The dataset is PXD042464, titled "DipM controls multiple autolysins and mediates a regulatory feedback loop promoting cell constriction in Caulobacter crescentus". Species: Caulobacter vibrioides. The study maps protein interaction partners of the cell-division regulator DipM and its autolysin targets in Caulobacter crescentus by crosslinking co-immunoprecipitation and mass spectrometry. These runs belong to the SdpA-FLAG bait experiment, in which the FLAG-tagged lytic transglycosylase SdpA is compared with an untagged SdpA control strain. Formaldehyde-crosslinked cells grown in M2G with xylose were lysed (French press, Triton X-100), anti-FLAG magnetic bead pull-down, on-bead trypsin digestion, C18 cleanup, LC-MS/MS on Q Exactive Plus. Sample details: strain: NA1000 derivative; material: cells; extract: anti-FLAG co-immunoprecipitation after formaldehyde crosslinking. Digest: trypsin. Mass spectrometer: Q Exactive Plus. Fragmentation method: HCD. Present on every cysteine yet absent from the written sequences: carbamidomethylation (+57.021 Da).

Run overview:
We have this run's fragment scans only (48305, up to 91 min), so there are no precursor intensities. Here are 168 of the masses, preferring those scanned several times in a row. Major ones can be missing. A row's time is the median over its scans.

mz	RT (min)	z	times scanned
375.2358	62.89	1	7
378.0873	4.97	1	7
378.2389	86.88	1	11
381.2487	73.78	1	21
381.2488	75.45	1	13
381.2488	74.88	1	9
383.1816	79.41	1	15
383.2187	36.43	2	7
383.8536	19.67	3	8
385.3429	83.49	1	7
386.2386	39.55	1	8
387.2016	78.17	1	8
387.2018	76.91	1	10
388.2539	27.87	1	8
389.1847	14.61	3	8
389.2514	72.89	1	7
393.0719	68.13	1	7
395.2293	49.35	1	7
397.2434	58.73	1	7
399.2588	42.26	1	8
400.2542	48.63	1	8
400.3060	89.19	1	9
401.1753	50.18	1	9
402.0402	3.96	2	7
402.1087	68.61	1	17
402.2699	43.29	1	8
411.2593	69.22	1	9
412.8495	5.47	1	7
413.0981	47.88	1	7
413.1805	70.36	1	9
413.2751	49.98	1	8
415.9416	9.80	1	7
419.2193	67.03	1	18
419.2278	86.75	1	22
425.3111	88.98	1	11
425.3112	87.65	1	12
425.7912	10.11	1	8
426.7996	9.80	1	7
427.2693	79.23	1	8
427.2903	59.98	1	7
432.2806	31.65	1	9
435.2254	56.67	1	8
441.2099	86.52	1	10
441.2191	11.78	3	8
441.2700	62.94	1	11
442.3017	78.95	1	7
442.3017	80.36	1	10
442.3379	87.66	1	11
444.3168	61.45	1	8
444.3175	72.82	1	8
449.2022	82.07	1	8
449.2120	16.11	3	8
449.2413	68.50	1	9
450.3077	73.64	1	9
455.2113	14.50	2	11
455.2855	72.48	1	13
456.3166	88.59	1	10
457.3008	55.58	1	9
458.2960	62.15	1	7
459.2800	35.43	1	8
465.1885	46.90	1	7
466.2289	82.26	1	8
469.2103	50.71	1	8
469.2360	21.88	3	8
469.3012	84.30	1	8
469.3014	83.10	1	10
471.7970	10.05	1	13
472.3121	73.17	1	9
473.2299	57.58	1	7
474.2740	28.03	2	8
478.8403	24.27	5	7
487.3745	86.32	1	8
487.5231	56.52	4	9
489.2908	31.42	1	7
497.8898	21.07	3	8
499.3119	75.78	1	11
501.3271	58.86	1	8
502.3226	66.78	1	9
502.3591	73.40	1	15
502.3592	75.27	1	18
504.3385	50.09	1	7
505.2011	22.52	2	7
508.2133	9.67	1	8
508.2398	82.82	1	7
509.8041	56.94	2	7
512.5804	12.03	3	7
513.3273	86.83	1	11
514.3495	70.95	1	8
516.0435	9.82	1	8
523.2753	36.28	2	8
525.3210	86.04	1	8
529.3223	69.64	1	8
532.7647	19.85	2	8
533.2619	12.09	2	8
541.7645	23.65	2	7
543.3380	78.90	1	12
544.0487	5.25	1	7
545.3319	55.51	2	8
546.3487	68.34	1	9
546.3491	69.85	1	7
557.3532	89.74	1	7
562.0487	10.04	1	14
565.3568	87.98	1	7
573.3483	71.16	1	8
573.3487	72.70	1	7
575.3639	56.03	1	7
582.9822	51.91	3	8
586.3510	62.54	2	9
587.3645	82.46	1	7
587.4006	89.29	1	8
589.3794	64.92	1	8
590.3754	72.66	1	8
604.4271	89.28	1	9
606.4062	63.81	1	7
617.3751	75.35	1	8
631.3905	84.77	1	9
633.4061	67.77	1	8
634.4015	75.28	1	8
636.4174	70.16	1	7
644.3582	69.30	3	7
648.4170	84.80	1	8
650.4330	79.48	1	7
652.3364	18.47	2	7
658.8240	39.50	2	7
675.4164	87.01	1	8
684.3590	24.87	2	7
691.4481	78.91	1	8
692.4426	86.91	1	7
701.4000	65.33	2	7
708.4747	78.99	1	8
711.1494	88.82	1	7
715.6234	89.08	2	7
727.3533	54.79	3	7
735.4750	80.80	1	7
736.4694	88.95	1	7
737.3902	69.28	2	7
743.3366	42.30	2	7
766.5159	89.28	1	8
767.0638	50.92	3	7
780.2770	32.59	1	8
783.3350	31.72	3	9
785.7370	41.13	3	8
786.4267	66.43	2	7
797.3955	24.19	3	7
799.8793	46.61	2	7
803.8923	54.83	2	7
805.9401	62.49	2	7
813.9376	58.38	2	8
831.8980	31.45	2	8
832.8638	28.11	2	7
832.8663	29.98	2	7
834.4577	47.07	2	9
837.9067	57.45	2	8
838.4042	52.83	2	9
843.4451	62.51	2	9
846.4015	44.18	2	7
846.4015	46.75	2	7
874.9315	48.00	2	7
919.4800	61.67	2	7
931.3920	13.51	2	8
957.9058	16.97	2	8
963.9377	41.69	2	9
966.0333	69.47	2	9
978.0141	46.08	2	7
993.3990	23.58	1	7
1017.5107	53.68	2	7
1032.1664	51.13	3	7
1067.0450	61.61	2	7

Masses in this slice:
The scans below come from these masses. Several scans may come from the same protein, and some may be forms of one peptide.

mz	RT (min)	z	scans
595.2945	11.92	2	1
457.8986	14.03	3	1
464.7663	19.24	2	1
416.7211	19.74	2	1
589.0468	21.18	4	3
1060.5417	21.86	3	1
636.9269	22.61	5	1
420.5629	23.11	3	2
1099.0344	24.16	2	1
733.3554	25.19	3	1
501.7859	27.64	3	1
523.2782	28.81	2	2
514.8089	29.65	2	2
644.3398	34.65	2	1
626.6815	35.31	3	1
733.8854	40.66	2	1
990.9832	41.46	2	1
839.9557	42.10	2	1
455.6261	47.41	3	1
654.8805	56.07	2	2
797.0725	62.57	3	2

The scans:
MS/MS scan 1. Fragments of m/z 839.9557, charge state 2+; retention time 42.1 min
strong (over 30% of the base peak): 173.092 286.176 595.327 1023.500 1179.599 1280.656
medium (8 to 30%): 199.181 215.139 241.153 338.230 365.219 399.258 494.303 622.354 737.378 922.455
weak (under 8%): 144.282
Plausible peptides:
1. TALITGVTGQDGAYLAK - 99%
Peaks accounted for:
173.092,b2
215.139,internal IT
286.176,b3
399.258,b4
494.303,y4
622.354,y6
737.378,y7
922.455,y9
1023.500,y10
1179.599,y12
1280.656,y13

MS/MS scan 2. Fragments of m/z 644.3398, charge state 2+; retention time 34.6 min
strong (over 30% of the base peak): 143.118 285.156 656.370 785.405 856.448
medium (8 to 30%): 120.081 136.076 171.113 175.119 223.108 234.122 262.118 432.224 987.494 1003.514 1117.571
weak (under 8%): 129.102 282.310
Plausible peptides:
1. AVNFAEPSISPR - 99%
Peaks accounted for:
120.081,imm F
143.118,a2
171.113,b2
175.119,y1
234.122,internal NF-CO
262.118,internal NF
285.156,b3
432.224,b4
656.370,y6
785.405,y7
856.448,y8
1003.514,y9
1117.571,y10

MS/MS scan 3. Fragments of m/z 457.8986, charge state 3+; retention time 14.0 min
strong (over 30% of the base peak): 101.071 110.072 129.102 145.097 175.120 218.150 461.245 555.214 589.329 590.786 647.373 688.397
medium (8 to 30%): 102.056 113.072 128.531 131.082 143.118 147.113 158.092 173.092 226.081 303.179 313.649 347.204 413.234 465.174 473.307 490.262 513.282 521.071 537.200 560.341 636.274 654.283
Plausible peptides:
1. SDGHASVASSAALAK - 99%
Peaks accounted for:
110.072,imm H
129.102,y1-H2O
147.113,y1
218.150,y2
473.307,y5
537.200,b6-H2O
555.214,b6
560.341,y6
636.274,b7-H2O
647.373,y7
654.283,b7

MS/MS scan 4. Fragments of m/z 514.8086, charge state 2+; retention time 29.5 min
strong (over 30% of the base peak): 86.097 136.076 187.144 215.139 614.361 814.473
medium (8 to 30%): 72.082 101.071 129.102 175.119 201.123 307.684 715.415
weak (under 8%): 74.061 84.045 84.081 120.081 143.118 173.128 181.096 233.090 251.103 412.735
Plausible peptides:
1. TIVTPGALTR - 90%
Peaks accounted for:
72.082,imm V
74.061,a1
86.097,imm L/I
173.128,internal VT-CO
175.119,y1
187.144,a2
201.123,internal VT
215.139,b2
307.684,y6^2
614.361,y6
715.415,y7
814.473,y8

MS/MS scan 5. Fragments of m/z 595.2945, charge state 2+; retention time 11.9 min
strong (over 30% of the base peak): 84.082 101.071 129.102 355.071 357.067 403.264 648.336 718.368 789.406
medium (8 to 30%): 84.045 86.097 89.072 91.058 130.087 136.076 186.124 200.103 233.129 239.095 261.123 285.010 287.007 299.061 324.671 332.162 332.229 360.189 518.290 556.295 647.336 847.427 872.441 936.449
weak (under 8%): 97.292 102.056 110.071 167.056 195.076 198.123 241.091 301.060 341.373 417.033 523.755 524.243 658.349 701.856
Plausible peptides: unknown
Part of the spectrum fits: KSTPYAAQM(ox)AAEDAGKK, 3+, precursor 594.96. Ions: y3 332.229, y4 403.264, y5 518.290, y6 647.336, b6 648.336, y7 718.368, y8 789.406, b8 847.427, y9 936.449

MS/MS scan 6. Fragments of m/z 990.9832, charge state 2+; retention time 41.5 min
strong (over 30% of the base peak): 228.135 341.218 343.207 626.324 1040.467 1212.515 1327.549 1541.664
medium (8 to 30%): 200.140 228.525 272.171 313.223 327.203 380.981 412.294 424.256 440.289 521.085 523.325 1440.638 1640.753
Plausible peptides:
1. GGIIVTLDGDGQNDPADAPR - 99%
Peaks accounted for:
200.140,a3
228.135,b3
272.171,y2
313.223,a4
341.218,b4
343.207,y3
412.294,a5
440.289,b5
523.325,b6-H2O
626.324,y6
1040.467,y10
1212.515,y12
1327.549,y13
1440.638,y14
1541.664,y15
1640.753,y16

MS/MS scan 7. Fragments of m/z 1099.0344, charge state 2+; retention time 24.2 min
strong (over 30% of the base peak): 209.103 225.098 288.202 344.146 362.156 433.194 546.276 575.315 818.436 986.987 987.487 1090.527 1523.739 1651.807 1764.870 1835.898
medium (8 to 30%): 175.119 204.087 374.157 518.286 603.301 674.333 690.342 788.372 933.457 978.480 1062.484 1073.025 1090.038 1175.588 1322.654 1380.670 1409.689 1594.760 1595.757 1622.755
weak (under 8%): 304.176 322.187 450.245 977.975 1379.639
Plausible peptides:
1. SHHALGANSFIEDKDTGELR - 99%
Peaks accounted for:
175.119,y1
209.103,internal HA
225.098,b2
288.202,y2
322.187,internal HAL
344.146,b3-H2O
362.156,b3
433.194,b4
518.286,a5
546.276,b5
575.315,y5
603.301,b6
674.333,b7
690.342,y6
788.372,b8
818.436,y7
933.457,y8
977.975,y18-H2O^2
978.480,y18-NH3^2
986.987,y18^2
987.487,y18^2 M+1
1090.038,prec-H2O^2
1090.527,prec-NH3^2
1175.588,y10
1322.654,y11
1379.639,b13
1409.689,y12
1523.739,y13
1594.760,y14
1595.757,y14 M+1
1622.755,b15
1651.807,y15
1764.870,y16
1835.898,y17

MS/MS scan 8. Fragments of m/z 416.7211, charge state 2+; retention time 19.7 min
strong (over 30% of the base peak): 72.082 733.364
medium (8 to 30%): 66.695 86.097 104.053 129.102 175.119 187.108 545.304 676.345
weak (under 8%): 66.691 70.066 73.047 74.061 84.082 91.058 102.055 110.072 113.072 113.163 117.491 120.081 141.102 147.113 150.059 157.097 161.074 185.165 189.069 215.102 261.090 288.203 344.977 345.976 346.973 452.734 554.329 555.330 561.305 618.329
Plausible peptides:
1. VGMEQLR - 99%
Peaks accounted for:
72.082,imm V
86.097,imm L/I
102.055,imm E
104.053,imm M
129.102,a2
157.097,b2
161.074,internal GM-CO
175.119,y1
189.069,internal GM
261.090,internal ME
288.203,y2
545.304,y4
676.345,y5
733.364,y6

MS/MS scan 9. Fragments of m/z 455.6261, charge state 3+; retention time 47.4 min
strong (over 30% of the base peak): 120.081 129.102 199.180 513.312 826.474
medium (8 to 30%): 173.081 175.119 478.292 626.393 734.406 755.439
Plausible peptides:
1. LIALKAEIPQLR - 90%
Peaks accounted for:
175.119,y1
199.180,a2
513.312,y4
626.393,y5
755.439,y6
826.474,y7

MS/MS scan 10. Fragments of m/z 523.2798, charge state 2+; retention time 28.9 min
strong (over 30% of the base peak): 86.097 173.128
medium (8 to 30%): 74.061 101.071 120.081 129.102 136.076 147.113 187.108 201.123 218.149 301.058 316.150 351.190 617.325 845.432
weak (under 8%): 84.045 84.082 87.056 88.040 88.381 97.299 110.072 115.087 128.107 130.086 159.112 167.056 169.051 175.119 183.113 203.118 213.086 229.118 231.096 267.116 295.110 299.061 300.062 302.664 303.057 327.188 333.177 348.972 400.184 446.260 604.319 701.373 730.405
Plausible peptides:
1. TVDLGNLDAK - 99%
Peaks accounted for:
74.061,a1
84.082,imm K-NH3
86.097,imm L/I
87.056,imm N
88.040,imm D
129.102,y1-H2O
130.086,y1-NH3
147.113,y1
173.128,a2
183.113,b2-H2O
201.123,b2
218.149,y2
229.118,internal DL
316.150,b3
333.177,y3
400.184,internal DLGN
446.260,y4
617.325,y6
730.405,y7
845.432,y8

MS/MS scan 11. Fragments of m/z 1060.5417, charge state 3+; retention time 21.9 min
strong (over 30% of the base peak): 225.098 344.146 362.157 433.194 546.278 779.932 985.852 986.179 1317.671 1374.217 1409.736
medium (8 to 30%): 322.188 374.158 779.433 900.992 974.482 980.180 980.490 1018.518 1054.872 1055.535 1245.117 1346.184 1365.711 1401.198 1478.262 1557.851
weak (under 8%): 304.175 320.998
Relative to scan 7, the neutral mass is about 982.55 Da heavier. The peaks in common include scan 7's b2, b3, b4 and b5. Moved by the same mass, divided by the ion's charge: that scan's y5 to 1557.851 (y13 here), y18^2 to 1478.262 (y26^2 here).
Plausible peptides:
1. SHHALGANSFIEDKDTGELRRPHHVDLK - 60%
2. another sequence or form - 40%
Peaks accounted for:
225.098,b2
322.188,internal HAL
344.146,b3-H2O
362.157,b3
433.194,b4
546.278,b5
779.433,y13^2
900.992,y15^2
1054.872,prec-NH3^3
1317.671,y23^2
1365.711,y24-NH3^2
1374.217,y24^2
1409.736,y25^2
1478.262,y26^2
1557.851,y13

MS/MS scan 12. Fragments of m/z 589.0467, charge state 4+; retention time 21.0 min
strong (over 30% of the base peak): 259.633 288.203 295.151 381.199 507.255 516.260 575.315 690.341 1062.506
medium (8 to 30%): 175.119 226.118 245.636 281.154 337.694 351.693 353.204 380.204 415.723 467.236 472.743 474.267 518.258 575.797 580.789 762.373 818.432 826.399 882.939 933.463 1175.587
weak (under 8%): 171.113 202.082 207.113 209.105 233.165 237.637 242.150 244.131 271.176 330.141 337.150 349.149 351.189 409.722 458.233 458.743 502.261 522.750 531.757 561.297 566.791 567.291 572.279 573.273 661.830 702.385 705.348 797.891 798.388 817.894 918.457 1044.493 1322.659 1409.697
Compared with scan 7, this peptide measures about 156.10 Da heavier. The peaks in common include that scan's y2, y5, y6, y7, y8, y10, y11 and y12. Moved by the same mass: that scan's b2 to 381.199 (b3 here), b3 to 518.258 (b4 here), b5 to 702.385 (b6 here).
Plausible peptides:
1. RSHHALGANSFIEDKDTGELR - 99%
Peaks accounted for:
171.113,internal LG
175.119,y1
202.082,internal NS
209.105,internal HA
237.637,y4^2
242.150,internal ALG
244.131,internal DK
259.633,b4^2
271.176,y2-NH3
288.203,y2
295.151,b5^2
330.141,internal GANS
349.149,internal NSF
351.693,b6^2
353.204,a3
380.204,b7^2
381.199,b3
409.722,y7^2
415.723,b8^2
458.233,y8-H2O^2
467.236,y8^2
472.743,b9^2
474.267,y4
507.255,b10-H2O^2
516.260,b10^2
518.258,b4
522.750,y9-H2O^2
531.757,y9^2
575.315,y5
580.789,b11-H2O^2
661.830,y11^2
690.341,y6
702.385,b6
705.348,y12^2
762.373,y13^2
797.891,y14^2
798.388,y14^2 M+1
817.894,y15-NH3^2
818.432,y7
826.399,y15^2
882.939,y16^2
918.457,y17^2
933.463,y8
1044.493,y9-H2O
1062.506,y9
1175.587,y10
1322.659,y11
1409.697,y12

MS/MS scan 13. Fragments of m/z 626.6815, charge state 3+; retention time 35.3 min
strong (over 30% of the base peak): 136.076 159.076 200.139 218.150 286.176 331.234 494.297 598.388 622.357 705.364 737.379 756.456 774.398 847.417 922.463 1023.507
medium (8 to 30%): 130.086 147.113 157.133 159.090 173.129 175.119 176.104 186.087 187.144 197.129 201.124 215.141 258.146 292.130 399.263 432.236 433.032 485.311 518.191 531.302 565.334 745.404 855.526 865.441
Relative to scan 1, this peptide measures about 199.13 Da heavier. Shared peaks include scan 1's y4, y6, y7, y9 and y10. Shifted by that mass: scan 1's b3 to 485.311 (b5 here), b4 to 598.388 (b6 here).
Plausible peptides:
1. AKTALITGVTGQDGAYLAK - 99%
Peaks accounted for:
130.086,y1-NH3
136.076,imm Y
147.113,y1
159.076,internal TG
186.087,internal GQ
187.144,internal IT-CO
197.129,internal IT-H2O
200.139,b2
201.124,y2-NH3
215.141,internal IT
218.150,y2
258.146,internal TGV
286.176,internal TAL
292.130,internal GAY
331.234,y3
399.263,internal TALI
485.311,b5
494.297,y4
565.334,y5
598.388,b6
622.357,y6
737.379,y7
745.404,y15-NH3^2
756.456,b8
774.398,b16^2
855.526,b9
865.441,y8
922.463,y9
1023.507,y10

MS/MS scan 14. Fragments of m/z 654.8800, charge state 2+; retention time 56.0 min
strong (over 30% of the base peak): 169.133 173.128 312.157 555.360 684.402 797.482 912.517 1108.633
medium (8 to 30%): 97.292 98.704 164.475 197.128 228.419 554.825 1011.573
Plausible peptides:
1. SIPVDLEGPLLR - 99%
Peaks accounted for:
169.133,internal PV-CO
173.128,a2
197.128,internal PV
312.157,internal PVD
554.825,y10^2
555.360,y5
684.402,y6
797.482,y7
912.517,y8
1011.573,y9
1108.633,y10

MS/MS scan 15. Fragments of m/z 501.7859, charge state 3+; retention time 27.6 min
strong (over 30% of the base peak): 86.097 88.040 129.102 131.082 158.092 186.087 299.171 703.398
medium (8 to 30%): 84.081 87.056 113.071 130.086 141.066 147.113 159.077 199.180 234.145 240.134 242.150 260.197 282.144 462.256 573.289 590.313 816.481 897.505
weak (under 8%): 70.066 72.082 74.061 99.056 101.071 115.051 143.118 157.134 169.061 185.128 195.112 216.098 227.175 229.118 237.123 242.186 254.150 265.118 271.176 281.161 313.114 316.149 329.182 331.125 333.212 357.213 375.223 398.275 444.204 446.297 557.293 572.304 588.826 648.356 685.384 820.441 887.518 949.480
Plausible peptides: none found
Part of the spectrum fits: SAGIKVETASDLVSK, 3+, precursor 502.28. Ions: y1 147.113, b2 159.077, b3 216.098, y2 234.145, b4 329.182, y3 333.212, y4 446.297, y6 648.356, b7 685.384, y8 820.441, y9 949.480

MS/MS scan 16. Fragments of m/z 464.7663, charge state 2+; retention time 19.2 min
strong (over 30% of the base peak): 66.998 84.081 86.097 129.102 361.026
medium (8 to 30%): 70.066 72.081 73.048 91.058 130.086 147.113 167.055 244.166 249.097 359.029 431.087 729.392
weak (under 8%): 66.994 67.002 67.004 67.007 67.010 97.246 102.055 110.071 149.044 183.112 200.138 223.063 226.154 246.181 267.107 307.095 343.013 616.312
Plausible peptides:
1. AKLGWEPK - 98%
Peaks accounted for:
70.066,imm P
84.081,imm K-NH3
86.097,imm L/I
102.055,imm E
129.102,y1-H2O
130.086,y1-NH3
147.113,y1
183.112,b2-NH3
200.138,b2
226.154,y2-H2O
244.166,y2
616.312,y5
729.392,y6

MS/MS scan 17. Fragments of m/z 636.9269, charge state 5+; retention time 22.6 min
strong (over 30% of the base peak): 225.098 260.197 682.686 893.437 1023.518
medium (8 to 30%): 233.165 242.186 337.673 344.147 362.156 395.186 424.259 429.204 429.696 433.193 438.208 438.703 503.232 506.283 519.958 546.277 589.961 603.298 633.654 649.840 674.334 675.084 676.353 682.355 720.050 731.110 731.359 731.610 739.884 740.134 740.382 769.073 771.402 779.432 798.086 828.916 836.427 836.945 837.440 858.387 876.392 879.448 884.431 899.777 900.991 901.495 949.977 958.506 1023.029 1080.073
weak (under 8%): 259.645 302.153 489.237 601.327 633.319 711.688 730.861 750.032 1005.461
Compared with scan 7, the neutral mass is about 983.54 Da heavier. The peaks in common include that scan's b2, b3, b4, b5, b6 and b7.
Plausible peptides:
1. SHHALGAN(deam)SFIEDKDTGELRRPHHVDLK - 75%
2. SHHALGANSFIEDKDTGELRRPHHVDLK at M+1 - 25%
A deamidated peptide is hard to tell from a heavier isotope of the unmodified one.
Peaks accounted for, assuming the first:
225.098,b2
242.186,y2-H2O
260.197,y2
302.153,b6^2
337.673,b7^2
344.147,b3-H2O
362.156,b3
395.186,b8^2
424.259,y10^3
429.696,b9-H2O^2
433.193,b4
438.703,b9^2
503.232,b10-H2O^2
519.958,y13^3
546.277,b5
603.298,b6
633.319,prec-H2O^5
674.334,b7
682.355,y17^3
682.686,y17^3 M+1
720.050,y18^3
769.073,y19^3
779.432,y13^2
798.086,y20^3
836.427,y21^3
836.945,y14^2
837.440,y14^2 M+1
858.387,b9-H2O
876.392,b9
900.991,y15^2
901.495,y15^2 M+1
958.506,y16^2
1005.461,b10-H2O
1023.029,y17^2

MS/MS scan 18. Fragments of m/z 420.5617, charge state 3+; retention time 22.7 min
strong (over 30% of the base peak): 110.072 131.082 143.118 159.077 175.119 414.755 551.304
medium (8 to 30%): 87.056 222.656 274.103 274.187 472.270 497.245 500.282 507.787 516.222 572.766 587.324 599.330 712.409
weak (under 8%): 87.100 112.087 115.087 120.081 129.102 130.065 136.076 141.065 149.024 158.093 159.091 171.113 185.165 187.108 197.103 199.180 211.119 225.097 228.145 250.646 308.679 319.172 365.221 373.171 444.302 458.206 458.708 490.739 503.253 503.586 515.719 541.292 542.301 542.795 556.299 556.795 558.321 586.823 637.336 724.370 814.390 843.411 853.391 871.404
Plausible peptides:
1. SASADVIGDRLR - 99%
Peaks accounted for:
112.087,imm R-NH3
131.082,a2
141.065,b2-H2O
143.118,internal IG-CO
158.093,y1-NH3
159.077,b2
171.113,internal IG
175.119,y1
222.656,y3^2
274.103,internal SAD
308.679,y5^2
365.221,y6^2
373.171,internal SADV
414.755,y7^2
444.302,y3
472.270,y8^2
507.787,y9^2
542.301,y4-NH3
542.795,y10-NH3^2
551.304,y10^2
586.823,y11^2
587.324,y11^2 M+1
599.330,y5-NH3
712.409,y6-NH3

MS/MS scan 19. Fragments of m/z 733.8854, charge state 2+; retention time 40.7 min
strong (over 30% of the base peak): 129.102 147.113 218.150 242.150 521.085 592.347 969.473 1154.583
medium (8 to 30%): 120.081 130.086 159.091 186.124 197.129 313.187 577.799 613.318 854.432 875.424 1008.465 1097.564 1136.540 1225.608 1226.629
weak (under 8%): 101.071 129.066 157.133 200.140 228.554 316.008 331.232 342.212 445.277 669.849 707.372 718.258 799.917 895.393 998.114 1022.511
Plausible peptides:
1. GALAGKDFDFNLAK - 99%
Peaks accounted for:
101.071,a2
120.081,imm F
129.066,b2
129.102,y1-H2O
130.086,y1-NH3
147.113,y1
186.124,internal GK
200.140,y2-H2O
218.150,y2
242.150,b3
313.187,b4
331.232,y3
445.277,y4
577.799,y10^2
592.347,y5
613.318,y11^2
669.849,y12^2
707.372,y6
854.432,y7
875.424,b9
969.473,y8
1022.511,b10
1097.564,y9
1136.540,b11
1154.583,y10
1225.608,y11

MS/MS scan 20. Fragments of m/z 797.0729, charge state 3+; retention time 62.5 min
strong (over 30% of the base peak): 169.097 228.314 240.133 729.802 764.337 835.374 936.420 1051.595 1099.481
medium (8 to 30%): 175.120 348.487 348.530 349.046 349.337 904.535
Plausible peptides:
1. KGPVVLYFFPAAYTAGCTAEAR - 90%
Peaks accounted for:
169.097,b2-NH3
175.120,y1
240.133,internal PAA
764.337,y7
835.374,y8
904.535,b8
936.420,y9
1051.595,b9
1099.481,y10

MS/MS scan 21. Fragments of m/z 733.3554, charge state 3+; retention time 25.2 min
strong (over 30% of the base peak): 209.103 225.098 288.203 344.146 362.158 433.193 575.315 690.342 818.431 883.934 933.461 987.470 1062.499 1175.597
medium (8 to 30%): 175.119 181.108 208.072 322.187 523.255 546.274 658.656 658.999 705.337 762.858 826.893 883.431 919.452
Compared with scan 7, this peptide measures about 0.99 Da heavier. Shared peaks include that scan's b5, y1, y2, y5, y6, y7, y8 and y10. Shifted by that mass, divided by the ion's charge: scan 7's y18^2 to 987.470.
Plausible peptides:
1. SHHALGAN(deam)SFIEDKDTGELR - 98%
Peaks accounted for:
175.119,y1
181.108,internal HA-CO
209.103,internal HA
225.098,b2
288.203,y2
322.187,internal HAL
344.146,b3-H2O
362.158,b3
433.193,b4
546.274,b5
575.315,y5
658.656,y18^3
690.342,y6
705.337,y12^2
762.858,y13^2
818.431,y7
826.893,y15^2
883.431,y16^2
883.934,y16^2 M+1
933.461,y8
987.470,y18^2
1062.499,y9
1175.597,y10

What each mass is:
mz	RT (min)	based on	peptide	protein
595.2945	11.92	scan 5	not assigned	-
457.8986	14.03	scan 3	SDGHASVASSAALAK	Metal-dependent hydrolase (A0A0H3C7L1)
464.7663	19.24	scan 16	AKLGWEPK	gmd
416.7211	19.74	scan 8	VGMEQLR	Ferritin superfamily protein (A0A0H3C532)
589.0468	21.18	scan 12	RSHHALGANSFIEDKDTGELR	rpmF
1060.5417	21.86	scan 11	SHHALGANSFIEDKDTGELRRPHHVDLK (uncertain)	rpmF, if the peptide is right
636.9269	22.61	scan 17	SHHALGAN(deam)SFIEDKDTGELRRPHHVDLK (uncertain)	rpmF
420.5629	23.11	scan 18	SASADVIGDRLR	gmd
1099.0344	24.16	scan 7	SHHALGANSFIEDKDTGELR	rpmF
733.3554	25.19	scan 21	SHHALGAN(deam)SFIEDKDTGELR	rpmF
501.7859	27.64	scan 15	not assigned	-
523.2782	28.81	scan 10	TVDLGNLDAK	gmd
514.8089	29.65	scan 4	TIVTPGALTR	Circularly permuted ATP-grasp type 2 domain-containing protein (Q9A7W7)
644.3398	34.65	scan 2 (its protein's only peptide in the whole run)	AVNFAEPSISPR	Uncharacterized protein (A0A0H3C788) (rests on one peptide)
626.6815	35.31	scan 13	AKTALITGVTGQDGAYLAK	gmd
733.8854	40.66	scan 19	GALAGKDFDFNLAK	thioredoxin-dependent peroxiredoxin (A0A0H3C7B2)
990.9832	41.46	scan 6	GGIIVTLDGDGQNDPADAPR	Glycosyl transferase family protein (A0A0H3C700)
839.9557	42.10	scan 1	TALITGVTGQDGAYLAK	gmd
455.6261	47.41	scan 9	LIALKAEIPQLR	Glycosyl transferase family protein (A0A0H3C700)
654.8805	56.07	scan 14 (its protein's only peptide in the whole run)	SIPVDLEGPLLR	Cystathionine beta-lyase (A0A0H3C825) (rests on one peptide)
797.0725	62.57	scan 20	KGPVVLYFFPAAYTAGCTAEAR	thioredoxin-dependent peroxiredoxin (A0A0H3C7B2)

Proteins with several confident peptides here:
- Scans 1, 10, 13, 16 and 18: 5 peptides of GDP-mannose 4,6-dehydratase (gmd, H7C7I0). These scans cover residues 2-20, 36-47, 210-219 and 297-304 of its 325 residues.
- Scans 6 and 9: 2 peptides of Glycosyl transferase family protein (CCNA_00502, A0A0H3C700). These scans cover residues 57-68 and 91-110 of its 245 residues.
- Scans 7, 12, 17 and 21: 3 peptides of Large ribosomal subunit protein bL32 (rpmF, B8GW65). These scans cover residues 17-45 of its 60 residues. Scan 11 may belong here too.
- Scans 19 and 20: 2 peptides of thioredoxin-dependent peroxiredoxin (CCNA_01745, A0A0H3C7B2). These scans cover residues 36-49 and 53-74 of its 177 residues.